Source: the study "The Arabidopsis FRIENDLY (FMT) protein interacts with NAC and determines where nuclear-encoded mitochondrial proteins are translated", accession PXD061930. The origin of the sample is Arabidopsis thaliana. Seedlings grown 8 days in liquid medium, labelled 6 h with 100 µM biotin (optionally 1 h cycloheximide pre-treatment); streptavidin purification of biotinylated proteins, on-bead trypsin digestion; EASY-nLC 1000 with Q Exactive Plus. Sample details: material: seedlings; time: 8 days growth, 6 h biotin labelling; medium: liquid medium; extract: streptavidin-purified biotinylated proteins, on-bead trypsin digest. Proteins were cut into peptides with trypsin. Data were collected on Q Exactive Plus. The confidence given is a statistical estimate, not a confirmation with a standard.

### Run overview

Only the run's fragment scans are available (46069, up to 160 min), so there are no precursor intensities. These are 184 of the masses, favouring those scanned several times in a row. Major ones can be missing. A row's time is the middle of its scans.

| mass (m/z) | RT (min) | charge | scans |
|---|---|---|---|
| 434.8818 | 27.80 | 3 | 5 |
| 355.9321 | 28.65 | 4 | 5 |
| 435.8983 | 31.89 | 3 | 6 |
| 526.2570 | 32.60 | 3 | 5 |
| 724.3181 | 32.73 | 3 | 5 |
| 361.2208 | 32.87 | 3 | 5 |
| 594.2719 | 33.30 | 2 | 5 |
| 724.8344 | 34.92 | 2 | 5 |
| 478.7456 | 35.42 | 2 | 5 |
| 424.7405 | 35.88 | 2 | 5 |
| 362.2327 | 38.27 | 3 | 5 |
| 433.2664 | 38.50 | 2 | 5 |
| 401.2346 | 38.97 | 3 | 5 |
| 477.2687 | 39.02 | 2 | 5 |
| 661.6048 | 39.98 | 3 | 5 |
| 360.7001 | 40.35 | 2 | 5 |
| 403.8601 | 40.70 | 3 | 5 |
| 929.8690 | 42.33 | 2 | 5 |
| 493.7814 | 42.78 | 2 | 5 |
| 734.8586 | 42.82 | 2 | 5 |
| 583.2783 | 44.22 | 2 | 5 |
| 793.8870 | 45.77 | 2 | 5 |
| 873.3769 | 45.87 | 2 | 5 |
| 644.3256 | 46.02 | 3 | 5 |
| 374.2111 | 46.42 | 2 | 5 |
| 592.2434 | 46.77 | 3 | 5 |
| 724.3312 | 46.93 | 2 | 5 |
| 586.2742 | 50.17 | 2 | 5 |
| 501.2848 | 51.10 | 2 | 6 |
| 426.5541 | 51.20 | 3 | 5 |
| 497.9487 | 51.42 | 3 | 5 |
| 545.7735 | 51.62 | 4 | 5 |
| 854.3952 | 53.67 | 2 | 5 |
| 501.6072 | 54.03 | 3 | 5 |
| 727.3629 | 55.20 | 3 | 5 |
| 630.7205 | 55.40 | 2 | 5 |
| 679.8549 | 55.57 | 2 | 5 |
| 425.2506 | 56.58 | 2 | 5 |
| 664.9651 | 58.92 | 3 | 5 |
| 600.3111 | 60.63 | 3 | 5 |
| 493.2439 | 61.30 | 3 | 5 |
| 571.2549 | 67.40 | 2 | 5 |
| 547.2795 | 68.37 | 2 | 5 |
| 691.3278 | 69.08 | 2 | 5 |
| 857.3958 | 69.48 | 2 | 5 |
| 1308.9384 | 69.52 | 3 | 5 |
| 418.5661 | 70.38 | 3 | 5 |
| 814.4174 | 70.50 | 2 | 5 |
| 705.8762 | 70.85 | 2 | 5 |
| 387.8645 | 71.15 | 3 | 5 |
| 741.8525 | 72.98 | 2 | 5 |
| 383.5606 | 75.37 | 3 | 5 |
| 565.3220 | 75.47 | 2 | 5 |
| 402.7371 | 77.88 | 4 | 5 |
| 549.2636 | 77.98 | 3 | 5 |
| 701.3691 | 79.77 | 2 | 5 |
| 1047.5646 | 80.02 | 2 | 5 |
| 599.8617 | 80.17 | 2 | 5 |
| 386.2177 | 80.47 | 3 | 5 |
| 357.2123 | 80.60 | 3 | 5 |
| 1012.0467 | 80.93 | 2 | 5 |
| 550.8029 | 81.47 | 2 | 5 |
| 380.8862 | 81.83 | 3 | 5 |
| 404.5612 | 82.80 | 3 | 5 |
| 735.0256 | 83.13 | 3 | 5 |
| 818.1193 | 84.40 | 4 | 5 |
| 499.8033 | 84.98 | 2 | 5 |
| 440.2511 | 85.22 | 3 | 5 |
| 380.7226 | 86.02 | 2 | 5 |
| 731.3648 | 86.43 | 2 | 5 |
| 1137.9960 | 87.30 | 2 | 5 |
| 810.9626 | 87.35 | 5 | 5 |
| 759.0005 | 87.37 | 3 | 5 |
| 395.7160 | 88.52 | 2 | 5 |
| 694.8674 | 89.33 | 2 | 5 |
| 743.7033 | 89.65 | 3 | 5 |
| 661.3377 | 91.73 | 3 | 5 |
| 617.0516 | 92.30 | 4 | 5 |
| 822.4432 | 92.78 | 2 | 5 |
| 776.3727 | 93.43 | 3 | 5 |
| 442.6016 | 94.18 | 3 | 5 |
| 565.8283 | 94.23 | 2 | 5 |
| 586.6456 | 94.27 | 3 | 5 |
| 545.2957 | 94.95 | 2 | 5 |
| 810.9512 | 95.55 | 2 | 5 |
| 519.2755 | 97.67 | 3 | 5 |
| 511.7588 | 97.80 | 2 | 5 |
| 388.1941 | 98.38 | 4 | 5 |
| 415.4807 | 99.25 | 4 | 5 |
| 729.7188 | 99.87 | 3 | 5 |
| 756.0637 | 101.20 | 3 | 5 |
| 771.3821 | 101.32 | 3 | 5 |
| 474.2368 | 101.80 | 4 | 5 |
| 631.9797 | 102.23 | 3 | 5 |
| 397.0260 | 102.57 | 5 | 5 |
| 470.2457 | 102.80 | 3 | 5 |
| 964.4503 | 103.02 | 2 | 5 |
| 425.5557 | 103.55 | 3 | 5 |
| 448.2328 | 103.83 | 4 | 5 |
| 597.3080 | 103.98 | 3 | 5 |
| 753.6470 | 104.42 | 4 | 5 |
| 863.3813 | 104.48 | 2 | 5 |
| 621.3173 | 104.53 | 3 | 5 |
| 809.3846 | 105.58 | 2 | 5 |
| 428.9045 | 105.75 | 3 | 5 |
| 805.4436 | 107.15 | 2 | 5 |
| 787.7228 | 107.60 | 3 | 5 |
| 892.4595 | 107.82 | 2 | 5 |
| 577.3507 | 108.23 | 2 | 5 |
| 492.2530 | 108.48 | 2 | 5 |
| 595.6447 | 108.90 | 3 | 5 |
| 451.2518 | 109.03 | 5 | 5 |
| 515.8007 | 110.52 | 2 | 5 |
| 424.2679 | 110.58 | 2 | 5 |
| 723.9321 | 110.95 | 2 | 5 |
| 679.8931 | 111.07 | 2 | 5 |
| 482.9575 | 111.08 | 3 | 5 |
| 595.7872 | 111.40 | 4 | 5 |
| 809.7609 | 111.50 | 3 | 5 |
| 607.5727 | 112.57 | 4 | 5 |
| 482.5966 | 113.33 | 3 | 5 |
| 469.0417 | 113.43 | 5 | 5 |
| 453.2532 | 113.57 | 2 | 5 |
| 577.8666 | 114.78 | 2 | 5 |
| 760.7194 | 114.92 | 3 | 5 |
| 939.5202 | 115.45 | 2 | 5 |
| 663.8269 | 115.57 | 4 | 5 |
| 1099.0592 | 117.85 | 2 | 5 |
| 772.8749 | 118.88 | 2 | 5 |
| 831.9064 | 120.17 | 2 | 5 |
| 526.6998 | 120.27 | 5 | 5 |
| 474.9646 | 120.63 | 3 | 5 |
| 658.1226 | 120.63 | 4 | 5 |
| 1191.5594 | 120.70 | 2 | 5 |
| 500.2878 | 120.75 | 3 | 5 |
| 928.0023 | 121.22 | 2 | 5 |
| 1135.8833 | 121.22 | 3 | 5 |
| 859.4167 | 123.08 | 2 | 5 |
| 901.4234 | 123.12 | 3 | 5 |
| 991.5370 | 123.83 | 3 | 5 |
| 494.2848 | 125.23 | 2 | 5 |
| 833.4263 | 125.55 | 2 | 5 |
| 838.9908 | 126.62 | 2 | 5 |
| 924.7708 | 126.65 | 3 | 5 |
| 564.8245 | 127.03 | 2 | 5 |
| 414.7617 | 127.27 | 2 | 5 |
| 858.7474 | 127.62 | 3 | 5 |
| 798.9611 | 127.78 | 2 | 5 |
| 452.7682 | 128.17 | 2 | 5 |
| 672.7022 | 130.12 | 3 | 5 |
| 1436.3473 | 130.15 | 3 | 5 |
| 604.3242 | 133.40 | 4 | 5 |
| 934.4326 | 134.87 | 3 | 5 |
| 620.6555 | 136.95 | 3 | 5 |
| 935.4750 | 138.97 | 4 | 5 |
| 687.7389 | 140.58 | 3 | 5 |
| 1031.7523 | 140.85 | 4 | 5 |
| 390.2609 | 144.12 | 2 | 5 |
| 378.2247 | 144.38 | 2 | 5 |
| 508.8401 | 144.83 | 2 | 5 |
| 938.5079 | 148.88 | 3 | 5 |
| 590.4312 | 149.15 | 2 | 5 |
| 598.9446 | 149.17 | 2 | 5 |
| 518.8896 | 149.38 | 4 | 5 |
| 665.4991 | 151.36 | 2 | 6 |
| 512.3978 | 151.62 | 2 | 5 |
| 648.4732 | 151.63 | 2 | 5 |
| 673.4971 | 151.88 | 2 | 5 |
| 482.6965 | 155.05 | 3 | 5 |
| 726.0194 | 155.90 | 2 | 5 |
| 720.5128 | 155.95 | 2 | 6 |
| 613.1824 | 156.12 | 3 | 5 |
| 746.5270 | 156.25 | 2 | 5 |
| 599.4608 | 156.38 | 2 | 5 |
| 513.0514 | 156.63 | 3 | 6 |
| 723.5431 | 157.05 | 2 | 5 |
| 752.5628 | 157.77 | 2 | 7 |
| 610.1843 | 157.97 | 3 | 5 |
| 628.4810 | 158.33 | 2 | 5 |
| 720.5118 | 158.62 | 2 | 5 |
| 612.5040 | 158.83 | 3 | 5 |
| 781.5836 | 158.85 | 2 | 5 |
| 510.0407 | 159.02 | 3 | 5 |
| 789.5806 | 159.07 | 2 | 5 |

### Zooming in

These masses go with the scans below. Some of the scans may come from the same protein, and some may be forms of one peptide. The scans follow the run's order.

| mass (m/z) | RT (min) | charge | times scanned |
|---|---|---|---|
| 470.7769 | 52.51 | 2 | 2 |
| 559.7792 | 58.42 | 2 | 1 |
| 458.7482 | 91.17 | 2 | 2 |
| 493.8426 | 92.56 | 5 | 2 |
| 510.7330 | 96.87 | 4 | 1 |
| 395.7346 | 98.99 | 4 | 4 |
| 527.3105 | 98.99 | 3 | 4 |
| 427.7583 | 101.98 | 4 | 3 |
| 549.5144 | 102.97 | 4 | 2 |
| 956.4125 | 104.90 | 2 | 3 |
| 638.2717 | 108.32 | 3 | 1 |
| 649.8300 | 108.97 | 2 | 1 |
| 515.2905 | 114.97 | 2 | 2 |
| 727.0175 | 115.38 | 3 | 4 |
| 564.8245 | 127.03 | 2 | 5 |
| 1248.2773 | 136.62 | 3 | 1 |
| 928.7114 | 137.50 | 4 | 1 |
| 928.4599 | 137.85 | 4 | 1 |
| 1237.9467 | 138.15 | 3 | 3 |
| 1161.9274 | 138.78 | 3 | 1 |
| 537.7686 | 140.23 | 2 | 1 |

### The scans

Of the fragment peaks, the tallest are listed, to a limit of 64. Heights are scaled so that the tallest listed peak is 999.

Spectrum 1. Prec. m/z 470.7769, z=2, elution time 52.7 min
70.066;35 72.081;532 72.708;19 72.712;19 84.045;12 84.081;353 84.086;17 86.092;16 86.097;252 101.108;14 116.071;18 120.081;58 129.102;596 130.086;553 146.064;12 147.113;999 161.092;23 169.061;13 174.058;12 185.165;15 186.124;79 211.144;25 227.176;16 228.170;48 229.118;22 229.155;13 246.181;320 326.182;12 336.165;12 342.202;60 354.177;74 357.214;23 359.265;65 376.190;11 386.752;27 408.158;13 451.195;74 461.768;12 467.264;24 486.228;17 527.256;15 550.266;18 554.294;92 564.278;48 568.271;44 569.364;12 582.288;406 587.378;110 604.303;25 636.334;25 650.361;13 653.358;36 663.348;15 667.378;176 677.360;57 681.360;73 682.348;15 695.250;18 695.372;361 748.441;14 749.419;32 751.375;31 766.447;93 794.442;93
Possible sequences:
1) (pyro)-QGGKDILVK, 99%
From: Phospholipase D alpha 1 (PLDALPHA1, Q38882) (or a close relative)
Matched peaks: imm. V at 72.081 | a1 at 84.045 | imm. K-NH3 at 84.081 | imm. L/I at 86.097 | imm. K at 101.108 | y1-H2O at 129.102 | y1-NH3 at 130.086 | y1 at 147.113 | b2 at 169.061 | internal-GK at 186.124 | internal-IL at 227.176 | y2-H2O at 228.170 | internal-DI at 229.118 | y2-NH3 at 229.155 | y2 at 246.181 | a4 at 326.182 | b4-H2O at 336.165 | internal-DIL at 342.202 | b4 at 354.177 | internal-KDI at 357.214 | y3 at 359.265 | y7 2+ at 386.752 | b5-H2O at 451.195 | prec-H2O 2+ at 461.768 | a6 at 554.294 | b6-H2O at 564.278 | y5-H2O at 569.364 | b6 at 582.288 | y5 at 587.378 | a7 at 667.378 | b7-H2O at 677.360 | b7 at 695.372 | a8 at 766.447 | b8 at 794.442

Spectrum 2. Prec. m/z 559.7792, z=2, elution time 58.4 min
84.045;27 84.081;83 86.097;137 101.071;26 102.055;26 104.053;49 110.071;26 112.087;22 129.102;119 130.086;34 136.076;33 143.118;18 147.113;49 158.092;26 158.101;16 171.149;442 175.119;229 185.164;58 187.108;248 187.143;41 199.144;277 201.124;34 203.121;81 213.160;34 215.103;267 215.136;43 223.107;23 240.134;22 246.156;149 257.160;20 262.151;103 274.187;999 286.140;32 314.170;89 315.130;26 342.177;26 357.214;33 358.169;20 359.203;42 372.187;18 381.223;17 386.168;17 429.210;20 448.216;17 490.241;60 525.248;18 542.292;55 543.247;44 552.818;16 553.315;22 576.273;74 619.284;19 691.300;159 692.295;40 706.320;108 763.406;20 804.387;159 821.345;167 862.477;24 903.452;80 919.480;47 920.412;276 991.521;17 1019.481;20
Possible sequences:
1) VVVDSEMPSR, 99%
From: Phospholipase D alpha 1 (PLDALPHA1, Q38882)
Matched peaks: imm. E-H2O at 84.045 | imm. E at 102.055 | imm. M at 104.053 | imm. R-NH3 at 112.087 | y1-NH3 at 158.092 | a2 at 171.149 | y1 at 175.119 | b2 at 199.144 | y2 at 262.151 | internal-VVD at 314.170 | y3-NH3 at 342.177 | y3 at 359.203 | y4 at 490.241 | y5 at 619.284 | y6 at 706.320 | y7 at 821.345 | y8 at 920.412 | y9 at 1019.481

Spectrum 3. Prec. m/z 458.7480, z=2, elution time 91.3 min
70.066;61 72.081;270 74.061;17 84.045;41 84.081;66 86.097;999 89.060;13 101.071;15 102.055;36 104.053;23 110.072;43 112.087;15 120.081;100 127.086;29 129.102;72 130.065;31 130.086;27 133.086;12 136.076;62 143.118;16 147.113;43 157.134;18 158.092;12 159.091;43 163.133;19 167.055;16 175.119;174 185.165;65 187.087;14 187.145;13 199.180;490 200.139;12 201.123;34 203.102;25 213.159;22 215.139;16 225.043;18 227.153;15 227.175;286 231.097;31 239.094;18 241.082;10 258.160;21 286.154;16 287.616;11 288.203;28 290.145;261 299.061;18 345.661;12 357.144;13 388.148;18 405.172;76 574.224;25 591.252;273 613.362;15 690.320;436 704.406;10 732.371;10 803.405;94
Possible sequences:
1) LLVWDDR, 99%
From: Phospholipase D alpha 1 (PLDALPHA1, Q38882) (or a close relative)
Matched peaks: imm. V at 72.081 | imm. L/I at 86.097 | imm. R-NH3 at 112.087 | y1-NH3 at 158.092 | imm. W at 159.091 | y1 at 175.119 | internal-LV-CO at 185.165 | a2 at 199.180 | internal-LV at 213.159 | b2 at 227.175 | internal-VW-CO at 258.160 | internal-VW at 286.154 | y4-NH3 2+ at 287.616 | y2 at 290.145 | y5 2+ at 345.661 | y3-NH3 at 388.148 | y3 at 405.172 | y4-NH3 at 574.224 | y4 at 591.252 | y5 at 690.320 | y6 at 803.405

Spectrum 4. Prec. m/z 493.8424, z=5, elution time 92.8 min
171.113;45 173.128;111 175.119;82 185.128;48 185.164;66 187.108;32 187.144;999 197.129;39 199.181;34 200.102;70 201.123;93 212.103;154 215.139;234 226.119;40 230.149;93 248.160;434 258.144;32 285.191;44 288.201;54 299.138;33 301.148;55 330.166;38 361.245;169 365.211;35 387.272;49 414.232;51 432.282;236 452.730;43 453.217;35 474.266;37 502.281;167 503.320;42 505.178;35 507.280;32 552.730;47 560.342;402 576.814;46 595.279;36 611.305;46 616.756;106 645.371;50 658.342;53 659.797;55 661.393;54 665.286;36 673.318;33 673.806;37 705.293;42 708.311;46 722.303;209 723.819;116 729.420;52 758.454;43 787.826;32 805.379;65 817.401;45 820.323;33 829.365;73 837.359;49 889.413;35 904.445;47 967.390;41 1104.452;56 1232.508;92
Possible sequences:
1) TLDTVHHDDFHQPNFTGAAITK, 99%
From: Phospholipase D alpha 1 (PLDALPHA1, Q38882)
Matched peaks: internal-TV-CO at 173.128 | internal-AI at 185.128 | a2 at 187.144 | b2-H2O at 197.129 | internal-GAA at 200.102 | internal-TV at 201.123 | internal-PN at 212.103 | b2 at 215.139 | internal-QP at 226.119 | y2-H2O at 230.149 | y2 at 248.160 | internal-TGAA at 301.148 | b3 at 330.166 | y3 at 361.245 | y4 at 432.282 | y5 at 503.320 | internal-HHDD at 505.178 | y6 at 560.342 | b11 2+ at 659.797 | y7 at 661.393 | b12 2+ at 723.819 | b14 2+ at 829.365

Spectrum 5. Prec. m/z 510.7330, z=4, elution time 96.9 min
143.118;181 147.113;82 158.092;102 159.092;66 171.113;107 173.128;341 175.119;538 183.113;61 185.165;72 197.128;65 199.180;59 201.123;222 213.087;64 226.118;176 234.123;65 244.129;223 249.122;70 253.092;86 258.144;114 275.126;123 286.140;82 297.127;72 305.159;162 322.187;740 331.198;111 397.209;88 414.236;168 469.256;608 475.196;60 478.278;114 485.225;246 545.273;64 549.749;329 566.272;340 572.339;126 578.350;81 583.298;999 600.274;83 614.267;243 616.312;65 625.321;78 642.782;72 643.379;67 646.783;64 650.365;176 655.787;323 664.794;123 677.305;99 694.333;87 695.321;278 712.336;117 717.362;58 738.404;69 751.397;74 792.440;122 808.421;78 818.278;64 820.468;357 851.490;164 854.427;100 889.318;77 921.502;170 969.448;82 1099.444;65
Possible sequences:
1) KDGLMATHDEETENFFR, 99%
From: Phospholipase D alpha 1 (PLDALPHA1, Q38882) (or a close relative)
Matched peaks: internal-GL-CO at 143.118 | y1-NH3 at 158.092 | internal-GL at 171.113 | y1 at 175.119 | b2-H2O at 226.118 | b2 at 244.129 | internal-HD at 253.092 | internal-DGL at 286.140 | y2-NH3 at 305.159 | y2 at 322.187 | b4-NH3 at 397.209 | b4 at 414.236 | y3 at 469.256 | b9 2+ at 485.225 | b5 at 545.273 | b10 2+ at 549.749 | y4-NH3 at 566.272 | y4 at 583.298 | b11 2+ at 614.267 | b6 at 616.312 | b12-H2O 2+ at 655.787 | b12 2+ at 664.794 | y5-H2O at 694.333 | y5-NH3 at 695.321 | y5 at 712.336 | b7 at 717.362 | b8 at 854.427 | b9 at 969.448

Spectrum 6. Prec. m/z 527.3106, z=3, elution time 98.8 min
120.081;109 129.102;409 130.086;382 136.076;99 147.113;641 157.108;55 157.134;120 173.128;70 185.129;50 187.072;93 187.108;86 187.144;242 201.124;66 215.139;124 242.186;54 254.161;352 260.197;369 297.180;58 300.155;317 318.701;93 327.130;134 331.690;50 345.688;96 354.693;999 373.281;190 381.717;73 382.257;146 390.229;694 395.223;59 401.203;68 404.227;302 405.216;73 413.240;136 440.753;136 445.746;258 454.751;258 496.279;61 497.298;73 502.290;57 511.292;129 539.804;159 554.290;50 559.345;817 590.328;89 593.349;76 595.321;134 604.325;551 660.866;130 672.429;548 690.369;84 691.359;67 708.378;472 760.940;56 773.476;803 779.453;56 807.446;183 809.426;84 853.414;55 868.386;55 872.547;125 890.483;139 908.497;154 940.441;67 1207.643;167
Possible sequences:
1) RPKPGGDVTIGELLK, 99%
From: Phospholipase D alpha 1 (PLDALPHA1, Q38882)
Matched peaks: y1-H2O at 129.102 | y1-NH3 at 130.086 | y1 at 147.113 | internal-VT-CO at 173.128 | internal-GE at 187.072 | y3 2+ at 187.144 | internal-VT at 201.124 | internal-TI at 215.139 | y2-H2O at 242.186 | b2 at 254.161 | y2 at 260.197 | b6 2+ at 297.180 | internal-IGE at 300.155 | internal-PGGD at 327.130 | b7-H2O 2+ at 345.688 | b7 2+ at 354.693 | y3 at 373.281 | b3 at 382.257 | b8-H2O 2+ at 395.223 | internal-TIGE at 401.203 | b8 2+ at 404.227 | internal-IGEL at 413.240 | b9-H2O 2+ at 445.746 | b9 2+ at 454.751 | b10-H2O 2+ at 502.290 | b10 2+ at 511.292 | b11 2+ at 539.804 | y5 at 559.345 | b6 at 593.349 | b12-H2O 2+ at 595.321 | b12 2+ at 604.325 | b13 2+ at 660.866 | y6 at 672.429 | b7-H2O at 690.369 | b7 at 708.378 | y7 at 773.476 | a8 at 779.453 | b8 at 807.446 | y8 at 872.547 | b9-H2O at 890.483 | b9 at 908.497 | b12 at 1207.643

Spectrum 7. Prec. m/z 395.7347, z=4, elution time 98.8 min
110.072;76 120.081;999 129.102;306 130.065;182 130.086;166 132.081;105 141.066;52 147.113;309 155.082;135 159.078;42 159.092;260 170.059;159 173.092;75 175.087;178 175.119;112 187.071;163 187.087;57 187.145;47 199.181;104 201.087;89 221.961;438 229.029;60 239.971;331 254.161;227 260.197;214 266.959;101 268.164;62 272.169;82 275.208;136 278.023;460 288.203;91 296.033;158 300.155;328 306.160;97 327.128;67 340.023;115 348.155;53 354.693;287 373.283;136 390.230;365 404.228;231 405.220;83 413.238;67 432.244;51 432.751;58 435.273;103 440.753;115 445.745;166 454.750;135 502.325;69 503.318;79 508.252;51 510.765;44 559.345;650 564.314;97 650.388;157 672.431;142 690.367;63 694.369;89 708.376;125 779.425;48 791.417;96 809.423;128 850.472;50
Same neutral mass as scan 6, at another charge and at about the same time. Recurring here: scan 6's b8 2+, b9 2+, y1, y2, y3, y3 2+, y5 and y6.
Possible sequences:
1) RPKPGGDVTIGELLK, 99%
From: Phospholipase D alpha 1 (PLDALPHA1, Q38882)
Matched peaks: y1-H2O at 129.102 | y1-NH3 at 130.086 | y1 at 147.113 | y3 2+ at 187.145 | b2 at 254.161 | y2 at 260.197 | internal-IGE at 300.155 | internal-PGGD at 327.128 | b7 2+ at 354.693 | y3 at 373.283 | b8 2+ at 404.228 | internal-IGEL at 413.238 | b9-H2O 2+ at 445.745 | b9 2+ at 454.750 | y4 at 502.325 | y5 at 559.345 | y6 at 672.431 | b7-H2O at 690.367 | b7 at 708.376

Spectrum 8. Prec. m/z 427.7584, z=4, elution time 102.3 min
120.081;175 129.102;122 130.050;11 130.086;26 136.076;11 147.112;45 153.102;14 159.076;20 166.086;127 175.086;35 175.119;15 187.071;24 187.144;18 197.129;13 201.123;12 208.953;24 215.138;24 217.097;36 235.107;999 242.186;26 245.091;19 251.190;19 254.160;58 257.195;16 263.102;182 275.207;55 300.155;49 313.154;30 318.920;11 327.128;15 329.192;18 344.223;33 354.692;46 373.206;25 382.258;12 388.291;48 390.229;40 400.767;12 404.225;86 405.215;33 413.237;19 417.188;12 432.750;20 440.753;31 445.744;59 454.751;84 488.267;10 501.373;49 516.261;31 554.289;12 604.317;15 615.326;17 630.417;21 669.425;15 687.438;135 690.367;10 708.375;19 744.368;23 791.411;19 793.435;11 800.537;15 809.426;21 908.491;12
Compared with scan 6, the neutral mass is about 128.09 Da heavier. The peaks in common include scan 6's b3, b7, b7 2+, b8 2+, b9, b9 2+, b12 2+ and y1. Moved by the same mass, divided by the ion's charge: scan 6's y2 to 388.291 (y3 here), y3 to 501.373 (y4 here), y3 2+ to 251.190 (y4 2+ here), y5 to 687.438 (y6 here).
Possible sequences:
1) RPKPGGDVTIGELLKK, 99%
From: Phospholipase D alpha 1 (PLDALPHA1, Q38882)
Matched peaks: y1-H2O at 129.102 | y1-NH3 at 130.086 | y1 at 147.112 | y4 2+ at 251.190 | b2 at 254.160 | y2-H2O at 257.195 | y2 at 275.207 | internal-IGE at 300.155 | internal-PGGD at 327.128 | y6 2+ at 344.223 | b7 2+ at 354.692 | b3 at 382.258 | y3 at 388.291 | y7 2+ at 400.767 | b8 2+ at 404.225 | internal-IGEL at 413.237 | b9-H2O 2+ at 445.744 | b9 2+ at 454.751 | y4 at 501.373 | b12 2+ at 604.317 | y5 at 630.417 | y6-H2O at 669.425 | y6 at 687.438 | b7-H2O at 690.367 | b7 at 708.375 | b9 at 908.491

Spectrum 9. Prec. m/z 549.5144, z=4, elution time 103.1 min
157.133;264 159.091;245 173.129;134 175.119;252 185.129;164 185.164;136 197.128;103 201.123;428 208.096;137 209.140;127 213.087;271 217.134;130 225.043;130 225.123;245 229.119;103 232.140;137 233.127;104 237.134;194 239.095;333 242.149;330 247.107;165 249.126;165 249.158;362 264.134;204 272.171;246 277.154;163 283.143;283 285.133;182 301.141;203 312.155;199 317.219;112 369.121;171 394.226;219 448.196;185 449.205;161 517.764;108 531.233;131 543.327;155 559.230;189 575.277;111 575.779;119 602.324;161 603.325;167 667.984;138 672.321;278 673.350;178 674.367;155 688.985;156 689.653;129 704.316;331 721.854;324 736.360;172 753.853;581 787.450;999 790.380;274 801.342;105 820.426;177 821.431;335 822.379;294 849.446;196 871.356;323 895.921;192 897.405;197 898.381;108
Possible sequences:
1) LQYFHVEEDRNWNM(ox)GIK, 99%
From: Phospholipase D alpha 1 (PLDALPHA1, Q38882)
Matched peaks: imm. W at 159.091 | b2-NH3 at 225.123 | b2 at 242.149 | y3 at 317.219 | internal-YFH at 448.196 | y8 2+ at 517.764 | y9 2+ at 575.277 | y9 2+ 13C at 575.779 | b5-NH3 at 672.321 | y11 2+ at 704.316 | y12-CH4SO 2+ at 721.854 | y12 2+ at 753.853 | y13-CH4SO 2+ at 790.380 | y13 2+ at 822.379 | y14 2+ at 895.921

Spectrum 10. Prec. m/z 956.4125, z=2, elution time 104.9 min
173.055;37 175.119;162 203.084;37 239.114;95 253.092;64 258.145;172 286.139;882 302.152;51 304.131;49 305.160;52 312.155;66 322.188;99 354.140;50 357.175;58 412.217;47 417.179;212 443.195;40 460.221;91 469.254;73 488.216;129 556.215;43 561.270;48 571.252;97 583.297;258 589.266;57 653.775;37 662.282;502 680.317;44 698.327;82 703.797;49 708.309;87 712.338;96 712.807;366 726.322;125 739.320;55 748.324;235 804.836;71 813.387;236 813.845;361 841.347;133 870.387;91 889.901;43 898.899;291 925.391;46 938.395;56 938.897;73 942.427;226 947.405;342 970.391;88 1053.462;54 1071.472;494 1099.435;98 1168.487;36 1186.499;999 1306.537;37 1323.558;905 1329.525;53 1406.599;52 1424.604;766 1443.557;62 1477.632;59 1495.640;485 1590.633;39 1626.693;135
Relative to scan 5, this peptide measures about 128.09 Da lighter. Recurring here: that scan's y1, y2, y3, y4 and y5. Moved by the same mass: that scan's b4 to 286.139 (b3 here), b5 to 417.179 (b4 here), b6 to 488.216 (b5 here), b7 to 589.266 (b6 here), b8 to 726.322 (b7 here).
Possible sequences:
1) DGLMATHDEETENFFR, 99%
From: Phospholipase D alpha 1 (PLDALPHA1, Q38882) (or a close relative)
Matched peaks: b2 at 173.055 | y1 at 175.119 | internal-MA at 203.084 | internal-TH at 239.114 | internal-HD at 253.092 | a3 at 258.145 | b3 at 286.139 | internal-GLM at 302.152 | internal-MAT at 304.131 | y2-NH3 at 305.160 | y2 at 322.188 | internal-THD at 354.140 | b4 at 417.179 | a5 at 460.221 | y3 at 469.254 | b5 at 488.216 | a6 at 561.270 | b6-H2O at 571.252 | y4 at 583.297 | b6 at 589.266 | y10-NH3 2+ at 653.775 | y10 2+ at 662.282 | a7 at 698.327 | y11-H2O 2+ at 703.797 | b7-H2O at 708.309 | y5 at 712.338 | y11 2+ at 712.807 | b7 at 726.322 | y12-H2O 2+ at 739.320 | y12 2+ at 748.324 | y13-H2O 2+ at 804.836 | y6 at 813.387 | y13 2+ at 813.845 | b8 at 841.347 | y14 2+ at 870.387 | y15 2+ at 898.899 | y7 at 942.427 | prec-H2O 2+ at 947.405 | b9 at 970.391 | y8-H2O at 1053.462 | y8 at 1071.472 | b10 at 1099.435 | y9-H2O at 1168.487 | y9 at 1186.499 | y10-NH3 at 1306.537 | y10 at 1323.558 | b12 at 1329.525 | y11-H2O at 1406.599 | y11 at 1424.604 | b13 at 1443.557 | y12-H2O at 1477.632 | y12 at 1495.640 | b14 at 1590.633 | y13 at 1626.693

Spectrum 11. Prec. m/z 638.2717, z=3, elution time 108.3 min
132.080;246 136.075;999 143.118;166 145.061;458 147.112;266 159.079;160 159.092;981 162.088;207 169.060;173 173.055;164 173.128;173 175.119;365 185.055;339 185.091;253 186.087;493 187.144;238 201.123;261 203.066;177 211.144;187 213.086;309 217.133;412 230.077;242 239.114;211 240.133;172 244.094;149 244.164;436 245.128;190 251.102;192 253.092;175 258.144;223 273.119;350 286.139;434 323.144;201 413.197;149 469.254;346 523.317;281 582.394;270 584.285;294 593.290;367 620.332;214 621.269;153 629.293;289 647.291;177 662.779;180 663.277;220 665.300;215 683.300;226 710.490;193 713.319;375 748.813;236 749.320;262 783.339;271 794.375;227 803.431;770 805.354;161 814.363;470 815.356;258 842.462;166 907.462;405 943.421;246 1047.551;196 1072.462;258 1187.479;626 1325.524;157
Relative to scan 10, this peptide measures about 0.98 Da heavier. Shared peaks include that scan's b2, b3, y1 and y3. Shifted by that mass: that scan's y4 to 584.285, y5 to 713.319, y6 to 814.363, y7 to 943.421, y8 to 1072.462.
Possible sequences:
1) DGLMATHDEETEN(deam)FFR, 99%
From: Phospholipase D alpha 1 (PLDALPHA1, Q38882) (or a close relative)
Matched peaks: a2 at 145.061 | b2 at 173.055 | y1 at 175.119 | a3 at 258.144 | b3 at 286.139 | y3 at 469.254 | y4 at 584.285 | y10 2+ at 662.779 | y10 2+ 13C at 663.277 | y5 at 713.319 | y12 2+ at 748.813 | y12 2+ 13C at 749.320 | y6 at 814.363 | y7 at 943.421 | y8 at 1072.462 | y9 at 1187.479

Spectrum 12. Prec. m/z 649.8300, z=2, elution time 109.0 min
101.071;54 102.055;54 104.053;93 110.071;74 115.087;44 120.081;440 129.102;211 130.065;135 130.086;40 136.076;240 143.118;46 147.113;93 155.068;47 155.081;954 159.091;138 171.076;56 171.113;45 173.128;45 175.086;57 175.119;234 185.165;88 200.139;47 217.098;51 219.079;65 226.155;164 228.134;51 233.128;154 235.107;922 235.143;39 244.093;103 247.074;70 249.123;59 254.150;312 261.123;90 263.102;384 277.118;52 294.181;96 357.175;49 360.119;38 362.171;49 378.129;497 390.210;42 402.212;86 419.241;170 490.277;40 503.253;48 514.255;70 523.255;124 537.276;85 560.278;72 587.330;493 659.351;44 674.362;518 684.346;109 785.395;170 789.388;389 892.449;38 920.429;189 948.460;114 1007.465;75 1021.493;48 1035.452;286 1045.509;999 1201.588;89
Possible sequences:
1) PGVPYTFFSQR, 99%
From: Phospholipase D alpha 1 (PLDALPHA1, Q38882) (or a close relative)
Matched peaks: imm. Q at 101.071 | imm. F at 120.081 | imm. Y at 136.076 | b2 at 155.081 | y1 at 175.119 | a3 at 226.155 | b3 at 254.150 | internal-PYT at 362.171 | y3 at 390.210 | y8-H2O 2+ at 514.255 | y8 2+ at 523.255 | y4 at 537.276 | y5 at 684.346 | y6 at 785.395 | y7 at 948.460 | y8 at 1045.509 | y10 at 1201.588

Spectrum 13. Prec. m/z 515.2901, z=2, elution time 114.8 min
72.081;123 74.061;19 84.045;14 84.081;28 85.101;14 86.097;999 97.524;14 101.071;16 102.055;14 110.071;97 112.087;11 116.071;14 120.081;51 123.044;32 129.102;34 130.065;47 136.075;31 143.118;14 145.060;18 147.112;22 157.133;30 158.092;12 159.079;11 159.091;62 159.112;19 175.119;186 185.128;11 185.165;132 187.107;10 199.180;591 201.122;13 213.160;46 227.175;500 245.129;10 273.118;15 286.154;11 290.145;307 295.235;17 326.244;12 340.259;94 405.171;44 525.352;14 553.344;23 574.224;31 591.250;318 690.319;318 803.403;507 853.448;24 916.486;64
Against scan 3, this peptide measures about 113.08 Da heavier. The peaks in common include scan 3's b2, y1, y2, y3, y4, y5 and y6.
Possible sequences:
1) LLLVWDDR, 80%
2) ILLVWDDR, 20%
Mass alone cannot separate the I and L versions.
From: Phospholipase D alpha 1 (PLDALPHA1, Q38882) (or a close relative)
Matched peaks under the best match: imm. V at 72.081 | imm. L/I at 86.097 | imm. R-NH3 at 112.087 | y1-NH3 at 158.092 | imm. W at 159.091 | y1 at 175.119 | internal-LV-CO at 185.165 | a2 at 199.180 | internal-LV at 213.160 | b2 at 227.175 | y2-NH3 at 273.118 | internal-VW at 286.154 | y2 at 290.145 | internal-LLV at 326.244 | b3 at 340.259 | y3 at 405.171 | y4-NH3 at 574.224 | y4 at 591.250 | y5 at 690.319 | y6 at 803.403 | y7 at 916.486

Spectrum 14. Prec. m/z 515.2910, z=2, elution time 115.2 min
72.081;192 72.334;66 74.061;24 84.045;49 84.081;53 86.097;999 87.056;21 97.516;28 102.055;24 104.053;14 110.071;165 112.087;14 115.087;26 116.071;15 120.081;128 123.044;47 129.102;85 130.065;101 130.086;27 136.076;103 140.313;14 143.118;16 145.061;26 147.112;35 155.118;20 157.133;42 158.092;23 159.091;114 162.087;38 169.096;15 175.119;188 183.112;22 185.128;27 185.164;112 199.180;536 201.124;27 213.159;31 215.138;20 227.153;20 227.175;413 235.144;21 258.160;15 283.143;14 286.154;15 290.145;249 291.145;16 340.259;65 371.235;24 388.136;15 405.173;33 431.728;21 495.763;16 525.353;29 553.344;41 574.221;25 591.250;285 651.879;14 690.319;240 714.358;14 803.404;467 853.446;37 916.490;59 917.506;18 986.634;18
Relative to scan 3, the neutral mass is about 113.09 Da heavier. Shared peaks include scan 3's b2, y1, y2, y3, y4, y5 and y6.
Possible sequences:
1) LLLVWDDR, 80%
2) ILLVWDDR, 20%
Mass alone cannot separate the I and L versions.
From: Phospholipase D alpha 1 (PLDALPHA1, Q38882) (or a close relative)
Matched peaks under the best match: imm. V at 72.081 | imm. L/I at 86.097 | imm. R-NH3 at 112.087 | y1-NH3 at 158.092 | imm. W at 159.091 | y1 at 175.119 | internal-LV-CO at 185.164 | a2 at 199.180 | internal-LV at 213.159 | b2 at 227.175 | internal-VW-CO at 258.160 | internal-VW at 286.154 | y2 at 290.145 | b3 at 340.259 | y3 at 405.173 | y4-NH3 at 574.221 | y4 at 591.250 | y5 at 690.319 | y6 at 803.404 | y7 at 916.490

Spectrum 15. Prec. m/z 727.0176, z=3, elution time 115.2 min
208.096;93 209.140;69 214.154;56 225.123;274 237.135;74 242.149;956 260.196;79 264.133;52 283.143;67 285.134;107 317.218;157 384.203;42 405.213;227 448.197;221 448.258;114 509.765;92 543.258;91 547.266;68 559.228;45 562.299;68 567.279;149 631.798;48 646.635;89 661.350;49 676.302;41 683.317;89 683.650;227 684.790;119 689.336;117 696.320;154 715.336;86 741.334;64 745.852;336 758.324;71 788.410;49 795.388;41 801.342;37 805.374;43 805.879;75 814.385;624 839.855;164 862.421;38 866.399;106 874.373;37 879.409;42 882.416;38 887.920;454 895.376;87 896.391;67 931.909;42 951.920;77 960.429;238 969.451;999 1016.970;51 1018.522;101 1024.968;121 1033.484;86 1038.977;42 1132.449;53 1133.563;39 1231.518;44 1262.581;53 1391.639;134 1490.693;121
Against scan 9, the neutral mass is about 16.00 Da lighter. The peaks in common include that scan's b2 and y3. Moved by the same mass, divided by the ion's charge: that scan's y8 2+ to 509.765, y9 2+ to 567.279, y11 2+ to 696.320, y12 2+ to 745.852, y13 2+ to 814.385.
Possible sequences:
1) LQYFHVEEDRNWNMGIK, 99%
From: Phospholipase D alpha 1 (PLDALPHA1, Q38882)
Matched peaks: internal-HV-CO at 209.140 | a2 at 214.154 | b2-NH3 at 225.123 | internal-HV at 237.135 | b2 at 242.149 | y2 at 260.196 | internal-FH at 285.134 | y3 at 317.218 | internal-FHV at 384.203 | b3 at 405.213 | internal-YFH at 448.197 | y4 at 448.258 | y8 2+ at 509.765 | internal-YFHV at 547.266 | y5 at 562.299 | y9 2+ at 567.279 | y10 2+ at 631.798 | y15 3+ at 646.635 | b5 at 689.336 | y11 2+ at 696.320 | y12 2+ at 745.852 | b6 at 788.410 | y13-H2O 2+ at 805.374 | y13-NH3 2+ at 805.879 | y13 2+ at 814.385 | y7 at 862.421 | b13 2+ at 866.399 | y14-NH3 2+ at 879.409 | y14 2+ at 887.920 | b14 2+ at 931.909 | b15-NH3 2+ at 951.920 | b15 2+ at 960.429 | y15 2+ at 969.451 | b16 2+ at 1016.970 | y8 at 1018.522 | y16-NH3 2+ at 1024.968 | y16 2+ at 1033.484 | y9 at 1133.563 | y10 at 1262.581 | y11 at 1391.639 | y12 at 1490.693

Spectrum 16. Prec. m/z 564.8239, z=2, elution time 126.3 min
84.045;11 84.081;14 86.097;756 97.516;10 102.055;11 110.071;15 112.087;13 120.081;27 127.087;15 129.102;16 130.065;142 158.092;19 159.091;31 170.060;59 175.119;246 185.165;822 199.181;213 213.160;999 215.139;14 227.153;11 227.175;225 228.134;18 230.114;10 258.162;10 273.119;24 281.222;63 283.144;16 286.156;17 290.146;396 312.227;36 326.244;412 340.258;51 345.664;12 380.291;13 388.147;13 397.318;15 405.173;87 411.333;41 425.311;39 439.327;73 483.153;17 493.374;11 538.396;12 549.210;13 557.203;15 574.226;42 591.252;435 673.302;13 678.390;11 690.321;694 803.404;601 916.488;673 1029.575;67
Possible sequences:
1) VLLLVWDDR, 50%
2) VILLVWDDR, 50%
Mass alone cannot separate the I and L versions.
From: Phospholipase D alpha 1 (PLDALPHA1, Q38882) (or a close relative)
Matched peaks under the best match: imm. L/I at 86.097 | imm. R-NH3 at 112.087 | y1-NH3 at 158.092 | imm. W at 159.091 | y1 at 175.119 | a2 at 185.165 | internal-LL-CO at 199.181 | b2 at 213.160 | internal-LL at 227.175 | internal-VW-CO at 258.162 | y2-NH3 at 273.119 | internal-VW at 286.156 | y2 at 290.146 | b3 at 326.244 | internal-LLL at 340.258 | y5 2+ at 345.664 | y3-NH3 at 388.147 | y3 at 405.173 | a4 at 411.333 | b4 at 439.327 | b5 at 538.396 | y4-NH3 at 574.226 | y4 at 591.252 | y5 at 690.321 | y6 at 803.404 | y7 at 916.488 | y8 at 1029.575

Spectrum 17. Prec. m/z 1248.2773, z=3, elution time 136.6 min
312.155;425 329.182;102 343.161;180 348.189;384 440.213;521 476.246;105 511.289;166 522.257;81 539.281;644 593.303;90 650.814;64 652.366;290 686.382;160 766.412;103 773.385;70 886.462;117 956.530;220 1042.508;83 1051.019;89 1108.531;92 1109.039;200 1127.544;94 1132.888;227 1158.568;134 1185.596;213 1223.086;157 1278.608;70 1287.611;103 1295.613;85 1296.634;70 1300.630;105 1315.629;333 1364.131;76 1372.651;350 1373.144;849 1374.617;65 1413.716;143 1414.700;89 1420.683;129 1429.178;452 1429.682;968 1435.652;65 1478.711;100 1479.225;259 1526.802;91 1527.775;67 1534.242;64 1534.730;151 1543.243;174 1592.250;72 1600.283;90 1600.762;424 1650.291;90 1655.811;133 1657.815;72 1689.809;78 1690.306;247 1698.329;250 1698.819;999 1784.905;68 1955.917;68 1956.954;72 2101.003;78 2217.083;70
Possible sequences:
1) AYIPVDQVINGEEVDQW(diox)VEILDNDRNPIQGGSK, 85%
From: Phospholipase D alpha 1 (PLDALPHA1, Q38882)
Matched peaks: internal-PVD at 312.155 | internal-VDQ at 343.161 | b3 at 348.189 | internal-PVDQ at 440.213 | y5 at 476.246 | internal-PVDQV at 539.281 | y11 2+ at 593.303 | y12 2+ at 650.814 | internal-PVDQVI at 652.366 | y7 at 686.382 | b8 at 886.462 | y9 at 956.530 | y18-NH3 2+ at 1042.508 | y18 2+ at 1051.019 | y19 2+ at 1108.531 | y19 2+ 13C at 1109.039 | y11 at 1185.596 | y22-NH3 2+ at 1278.608 | y12 at 1300.630 | y23 2+ at 1315.629 | y24-NH3 2+ at 1364.131 | y24 2+ at 1372.651 | y24 2+ 13C at 1373.144 | y13 at 1413.716 | y25-NH3 2+ at 1420.683 | y25 2+ at 1429.178 | y25 2+ 13C at 1429.682 | y26 2+ at 1478.711 | y26 2+ 13C at 1479.225 | y14 at 1526.802 | b14 at 1527.775 | y27-NH3 2+ at 1534.242 | y28 2+ at 1600.283 | y15 at 1655.811 | b29-NH3 2+ at 1689.809 | b29-NH3 2+ 13C at 1690.306 | b29 2+ at 1698.329 | y17-NH3 at 1955.917 | y18 at 2101.003

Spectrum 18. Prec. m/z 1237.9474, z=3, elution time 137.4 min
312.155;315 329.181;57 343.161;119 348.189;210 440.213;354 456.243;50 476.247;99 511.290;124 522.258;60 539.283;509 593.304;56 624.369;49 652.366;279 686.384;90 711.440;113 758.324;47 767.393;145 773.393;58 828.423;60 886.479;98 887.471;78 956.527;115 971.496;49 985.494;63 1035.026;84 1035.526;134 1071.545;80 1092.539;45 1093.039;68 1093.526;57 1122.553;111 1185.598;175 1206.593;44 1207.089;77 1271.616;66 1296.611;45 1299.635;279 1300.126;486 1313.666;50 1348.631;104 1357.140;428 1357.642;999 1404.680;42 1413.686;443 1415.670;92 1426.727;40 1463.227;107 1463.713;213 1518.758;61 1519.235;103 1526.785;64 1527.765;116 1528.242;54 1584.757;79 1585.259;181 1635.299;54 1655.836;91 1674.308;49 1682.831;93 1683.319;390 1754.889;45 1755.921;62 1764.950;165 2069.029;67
Relative to scan 17, the neutral mass is about 30.99 Da lighter. The peaks in common include that scan's b8, y5, y7, y9, y11, y11 2+, y14 and y15. Moved by the same mass, divided by the ion's charge: scan 17's b29 2+ to 1682.831, y24 2+ to 1357.140, y26 2+ to 1463.227, y28 2+ to 1584.757.
Possible sequences:
1) AYIPVDQVIN(deam)GEEVDQWVEILDNDRNPIQGGSK, 80%
From: Phospholipase D alpha 1 (PLDALPHA1, Q38882), if the peptide is right
Matched peaks: internal-PVD at 312.155 | internal-VDQ at 343.161 | b3 at 348.189 | internal-PVDQ at 440.213 | internal-DQVI at 456.243 | y5 at 476.247 | internal-PVDQV at 539.283 | y11 2+ at 593.304 | internal-PVDQVI at 652.366 | y7 at 686.384 | y15 2+ at 828.423 | b8 at 886.479 | y9 at 956.527 | y18 2+ at 1035.026 | y18 2+ 13C at 1035.526 | y10 at 1071.545 | y19 2+ at 1092.539 | y19 2+ 13C at 1093.039 | y11 at 1185.598 | y21 2+ at 1206.593 | y21 2+ 13C at 1207.089 | y23 2+ at 1299.635 | y23 2+ 13C at 1300.126 | y24-NH3 2+ at 1348.631 | y24 2+ at 1357.140 | y24 2+ 13C at 1357.642 | y25-H2O 2+ at 1404.680 | y26 2+ at 1463.227 | y14 at 1526.785 | y28 2+ at 1584.757 | y28 2+ 13C at 1585.259 | y15 at 1655.836 | b29-NH3 2+ at 1674.308 | b29 2+ at 1682.831 | y16 at 1754.889 | y18 at 2069.029

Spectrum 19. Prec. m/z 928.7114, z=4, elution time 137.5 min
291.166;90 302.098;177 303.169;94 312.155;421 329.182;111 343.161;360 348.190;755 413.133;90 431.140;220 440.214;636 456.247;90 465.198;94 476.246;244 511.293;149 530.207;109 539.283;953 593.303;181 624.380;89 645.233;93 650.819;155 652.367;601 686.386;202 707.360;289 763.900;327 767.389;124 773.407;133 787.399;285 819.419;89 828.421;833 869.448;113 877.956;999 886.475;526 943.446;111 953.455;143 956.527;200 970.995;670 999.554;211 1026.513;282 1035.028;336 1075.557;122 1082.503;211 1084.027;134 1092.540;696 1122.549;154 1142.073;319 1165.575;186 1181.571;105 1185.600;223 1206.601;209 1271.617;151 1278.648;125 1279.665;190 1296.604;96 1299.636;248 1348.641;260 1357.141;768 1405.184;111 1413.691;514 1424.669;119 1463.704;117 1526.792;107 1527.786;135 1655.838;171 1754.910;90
Compared with scan 17, the neutral mass is about 30.99 Da lighter. Recurring here: that scan's y5, y7, y9, y11, y11 2+, y12 2+, y14 and y15. Shifted by that mass, divided by the ion's charge: scan 17's y24 2+ to 1357.141.
Possible sequences:
1) AYIPVDQVIN(deam)GEEVDQWVEILDNDRNPIQGGSK, 90%
From: Phospholipase D alpha 1 (PLDALPHA1, Q38882)
Matched peaks: y3 at 291.166 | internal-N(deam)GE at 302.098 | internal-PVD at 312.155 | internal-VDQ at 343.161 | b3 at 348.190 | internal-N(deam)GEE at 431.140 | internal-PVDQ at 440.214 | internal-DQVI at 456.247 | y5 at 476.246 | internal-PVDQV at 539.283 | y11 2+ at 593.303 | y12 2+ at 650.819 | internal-PVDQVI at 652.367 | y7 at 686.386 | y13 2+ at 707.360 | y14 2+ at 763.900 | b7 at 787.399 | y15-H2O 2+ at 819.419 | y15 2+ at 828.421 | b8-NH3 at 869.448 | y16 2+ at 877.956 | b8 at 886.475 | y9 at 956.527 | y17 2+ at 970.995 | b9 at 999.554 | y18-NH3 2+ at 1026.513 | y18 2+ at 1035.028 | y19-NH3 2+ at 1084.027 | y19 2+ at 1092.540 | y20 2+ at 1142.073 | y11 at 1185.600 | y21 2+ at 1206.601 | y23 2+ at 1299.636 | y24 2+ at 1357.141 | y14 at 1526.792 | y14 13C at 1527.786 | y15 at 1655.838 | y16 at 1754.910

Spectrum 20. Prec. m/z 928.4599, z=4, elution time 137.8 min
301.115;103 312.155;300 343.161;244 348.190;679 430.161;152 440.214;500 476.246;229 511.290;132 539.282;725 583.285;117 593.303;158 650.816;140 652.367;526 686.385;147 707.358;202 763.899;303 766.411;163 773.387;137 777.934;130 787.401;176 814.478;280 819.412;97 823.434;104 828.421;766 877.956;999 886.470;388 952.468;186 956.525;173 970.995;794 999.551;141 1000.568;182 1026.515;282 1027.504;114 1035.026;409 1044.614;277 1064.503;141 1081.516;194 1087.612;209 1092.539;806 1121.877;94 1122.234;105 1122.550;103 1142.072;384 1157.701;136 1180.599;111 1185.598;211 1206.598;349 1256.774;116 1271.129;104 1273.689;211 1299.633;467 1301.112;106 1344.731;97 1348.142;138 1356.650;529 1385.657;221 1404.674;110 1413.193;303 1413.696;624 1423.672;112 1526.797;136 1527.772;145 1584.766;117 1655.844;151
Against scan 19, the neutral mass is about 1.01 Da lighter. Shared peaks include scan 19's y15, y15 2+, y16 2+, y17 2+, y18 2+, y19 2+, y20 2+ and y21 2+. Moved by the same mass, divided by the ion's charge: scan 19's y24 2+ to 1356.650.
Possible sequences:
1) AYIPVDQVINGEEVDQWVEILDNDRNPIQGGSK, 99%
From: Phospholipase D alpha 1 (PLDALPHA1, Q38882)
Matched peaks: internal-NGE at 301.115 | internal-PVD at 312.155 | internal-VDQ at 343.161 | b3 at 348.190 | internal-PVDQ at 440.214 | y5 at 476.246 | internal-PVDQV at 539.282 | y11 2+ at 593.303 | y12 2+ at 650.816 | internal-PVDQVI at 652.367 | y7 at 686.385 | y13 2+ at 707.358 | y14 2+ at 763.899 | b7 at 787.401 | y15-H2O 2+ at 819.412 | y15 2+ at 828.421 | y16 2+ at 877.956 | b8 at 886.470 | y9 at 956.525 | y17 2+ at 970.995 | b9 at 999.551 | y18-NH3 2+ at 1026.515 | y18 2+ at 1035.026 | y19 2+ at 1092.539 | y30 3+ at 1121.877 | y20 2+ at 1142.072 | y11 at 1185.598 | y21 2+ at 1206.598 | y22 2+ at 1271.129 | y24-NH3 2+ at 1348.142 | y24 2+ at 1356.650 | y25-NH3 2+ at 1404.674 | y25 2+ at 1413.193 | y13 at 1413.696 | y14 at 1526.797 | b14 at 1527.772 | y15 at 1655.844

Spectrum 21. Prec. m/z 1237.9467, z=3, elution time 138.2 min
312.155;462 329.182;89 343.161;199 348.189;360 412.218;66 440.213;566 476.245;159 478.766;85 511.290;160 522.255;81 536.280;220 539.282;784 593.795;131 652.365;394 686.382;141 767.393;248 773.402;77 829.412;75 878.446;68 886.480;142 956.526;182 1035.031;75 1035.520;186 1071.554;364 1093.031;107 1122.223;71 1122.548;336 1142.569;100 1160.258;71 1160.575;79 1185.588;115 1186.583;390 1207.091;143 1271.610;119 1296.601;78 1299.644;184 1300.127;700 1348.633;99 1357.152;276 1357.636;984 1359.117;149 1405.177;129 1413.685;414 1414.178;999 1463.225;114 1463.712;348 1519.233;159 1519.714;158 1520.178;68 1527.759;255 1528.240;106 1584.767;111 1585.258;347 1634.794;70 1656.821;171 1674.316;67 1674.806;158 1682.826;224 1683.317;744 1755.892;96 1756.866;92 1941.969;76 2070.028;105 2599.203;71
The same neutral mass as scan 19, in a different charge state. A modification may sit on another residue here, which would move the fragments between the two sites. Recurring here: that scan's b3, b8, y5, y7, y9 and y24 2+.
Possible sequences:
1) AYIPVDQVINGEEVDQWVEILDN(deam)DRNPIQGGSK, 99%
From: Phospholipase D alpha 1 (PLDALPHA1, Q38882)
Matched peaks: internal-PVD at 312.155 | internal-VDQ at 343.161 | b3 at 348.189 | internal-PVDQ at 440.213 | y5 at 476.245 | y9 2+ at 478.766 | y10 2+ at 536.280 | internal-PVDQV at 539.282 | y11 2+ at 593.795 | internal-PVDQVI at 652.365 | y7 at 686.382 | y16 2+ at 878.446 | b8 at 886.480 | y9 at 956.526 | y18 2+ at 1035.520 | y10 at 1071.554 | y19 2+ at 1093.031 | y30 3+ at 1122.223 | y20 2+ at 1142.569 | y11 at 1186.583 | y21 2+ at 1207.091 | y22 2+ at 1271.610 | b12 at 1299.644 | y23 2+ at 1300.127 | y24-NH3 2+ at 1348.633 | y24 2+ at 1357.152 | y25-NH3 2+ at 1405.177 | y25 2+ at 1413.685 | y25 2+ 13C at 1414.178 | y26 2+ at 1463.225 | b14 at 1527.759 | y28 2+ at 1584.767 | y28 2+ 13C at 1585.258 | y15 at 1656.821 | b29-NH3 2+ at 1674.316 | b29-NH3 2+ 13C at 1674.806 | b29 2+ at 1682.826 | b29 2+ 13C at 1683.317 | y16 at 1755.892 | y17 at 1941.969 | y18 at 2070.028 | y23 at 2599.203

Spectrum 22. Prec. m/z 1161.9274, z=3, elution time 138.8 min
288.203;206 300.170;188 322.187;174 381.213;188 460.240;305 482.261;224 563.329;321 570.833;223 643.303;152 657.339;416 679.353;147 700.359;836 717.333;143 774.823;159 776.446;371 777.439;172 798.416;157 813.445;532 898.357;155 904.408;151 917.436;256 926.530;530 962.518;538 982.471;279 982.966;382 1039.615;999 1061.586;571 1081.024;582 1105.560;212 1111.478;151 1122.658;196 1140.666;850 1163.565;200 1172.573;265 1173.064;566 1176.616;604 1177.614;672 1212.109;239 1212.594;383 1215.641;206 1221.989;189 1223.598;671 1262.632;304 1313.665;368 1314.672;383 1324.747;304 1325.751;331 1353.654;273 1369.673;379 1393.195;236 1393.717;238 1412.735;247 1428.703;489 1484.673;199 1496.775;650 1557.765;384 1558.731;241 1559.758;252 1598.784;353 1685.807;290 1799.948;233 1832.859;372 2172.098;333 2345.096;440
Possible sequences:
1) LRDLSDIIITPSPVMFQEDHDVWNVQLFR, 99%
From: Phospholipase D alpha 1 (PLDALPHA1, Q38882)
Matched peaks: y2 at 322.187 | internal-PSPV at 381.213 | y4 at 563.329 | b10 2+ at 570.833 | y10 2+ at 657.339 | b6 at 700.359 | y6 at 776.446 | b7 at 813.445 | b8 at 926.530 | y7 at 962.518 | y15 2+ at 982.471 | y15 2+ 13C at 982.966 | b9 at 1039.615 | y8 at 1061.586 | b10-H2O at 1122.658 | b10 at 1140.666 | y19-H2O 2+ at 1163.565 | y19 2+ at 1172.573 | y9 at 1176.616 | y9 13C at 1177.614 | b21 2+ at 1212.109 | y10 at 1313.665 | y10 13C at 1314.672 | b12 at 1324.747 | b12 13C at 1325.751 | y11 at 1428.703 | y12 at 1557.765 | y27-H2O 2+ at 1598.784 | y13 at 1685.807 | y14 at 1832.859

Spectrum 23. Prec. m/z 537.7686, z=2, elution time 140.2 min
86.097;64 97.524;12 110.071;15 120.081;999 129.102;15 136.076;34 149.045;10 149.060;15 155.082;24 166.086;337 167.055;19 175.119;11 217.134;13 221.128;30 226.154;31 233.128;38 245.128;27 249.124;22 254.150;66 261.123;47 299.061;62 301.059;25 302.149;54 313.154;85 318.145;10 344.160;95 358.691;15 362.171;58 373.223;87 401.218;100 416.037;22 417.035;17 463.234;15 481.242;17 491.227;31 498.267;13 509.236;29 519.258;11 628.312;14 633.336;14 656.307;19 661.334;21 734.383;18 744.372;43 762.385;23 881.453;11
Possible sequences:
1) FPGVPYTFF, 99%
From: Phospholipase D alpha 1 (PLDALPHA1, Q38882) (or a close relative)
Matched peaks: imm. F at 120.081 | imm. Y at 136.076 | internal-PG at 155.082 | y1 at 166.086 | a2 at 217.134 | internal-TF-CO at 221.128 | internal-PY-CO at 233.128 | b2 at 245.128 | internal-TF at 249.124 | internal-PGV at 254.150 | internal-PY at 261.123 | b3 at 302.149 | y2 at 313.154 | internal-PYT-H2O at 344.160 | internal-PYT at 362.171 | a4 at 373.223 | b4 at 401.218 | b5 at 498.267 | internal-PYTF at 509.236 | a6 at 633.336 | y5-H2O at 656.307 | b6 at 661.334 | a7 at 734.383 | b7-H2O at 744.372 | b7 at 762.385

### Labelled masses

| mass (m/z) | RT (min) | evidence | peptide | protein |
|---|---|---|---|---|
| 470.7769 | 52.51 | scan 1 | (pyro)-QGGKDILVK | PLDALPHA1 (or a close relative) |
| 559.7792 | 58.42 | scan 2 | VVVDSEMPSR | PLDALPHA1 |
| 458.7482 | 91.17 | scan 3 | LLVWDDR | PLDALPHA1 (or a close relative) |
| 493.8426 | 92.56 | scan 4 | TLDTVHHDDFHQPNFTGAAITK | PLDALPHA1 |
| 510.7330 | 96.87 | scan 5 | KDGLMATHDEETENFFR | PLDALPHA1 (or a close relative) |
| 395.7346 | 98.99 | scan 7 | RPKPGGDVTIGELLK | PLDALPHA1 |
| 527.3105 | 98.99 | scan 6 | RPKPGGDVTIGELLK | PLDALPHA1 |
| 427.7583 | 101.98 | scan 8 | RPKPGGDVTIGELLKK | PLDALPHA1 |
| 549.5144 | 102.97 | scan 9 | LQYFHVEEDRNWNM(ox)GIK | PLDALPHA1 |
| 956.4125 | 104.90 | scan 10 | DGLMATHDEETENFFR | PLDALPHA1 (or a close relative) |
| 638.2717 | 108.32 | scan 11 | DGLMATHDEETEN(deam)FFR | PLDALPHA1 (or a close relative) |
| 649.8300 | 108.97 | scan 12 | PGVPYTFFSQR | PLDALPHA1 (or a close relative) |
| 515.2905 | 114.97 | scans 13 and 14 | LLLVWDDR (I or L uncertain) | PLDALPHA1 (or a close relative) |
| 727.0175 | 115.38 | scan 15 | LQYFHVEEDRNWNMGIK | PLDALPHA1 |
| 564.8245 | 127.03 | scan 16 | VLLLVWDDR (I or L uncertain) | PLDALPHA1 (or a close relative) |
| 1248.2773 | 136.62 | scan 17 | AYIPVDQVINGEEVDQW(diox)VEILDNDRNPIQGGSK | PLDALPHA1 |
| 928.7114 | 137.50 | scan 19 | AYIPVDQVIN(deam)GEEVDQWVEILDNDRNPIQGGSK | PLDALPHA1 |
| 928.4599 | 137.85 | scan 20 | AYIPVDQVINGEEVDQWVEILDNDRNPIQGGSK | PLDALPHA1 |
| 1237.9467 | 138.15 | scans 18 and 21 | AYIPVDQVINGEEVDQWVEILDN(deam)DRNPIQGGSK | PLDALPHA1 |
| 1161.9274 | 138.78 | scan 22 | LRDLSDIIITPSPVMFQEDHDVWNVQLFR | PLDALPHA1 |
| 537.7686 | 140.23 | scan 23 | FPGVPYTFF | PLDALPHA1 (or a close relative) |

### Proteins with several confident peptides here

- Scans 1, 2, 3, 4, 5, 6, 7, 8, 9, 10, 11, 12, 13, 14, 15, 16, 17, 19, 20, 21, 22 and 23: 15 peptides of Phospholipase D alpha 1 (PLDALPHA1, Q38882). These scans cover residues 109-141, 146-162, 166-177, 245-260, 268-276, 284-300, 336-345, 377-398 and 431-468 of its 810 residues. 8 of the peptides could also come from a close relative. Scan 18 may belong here too.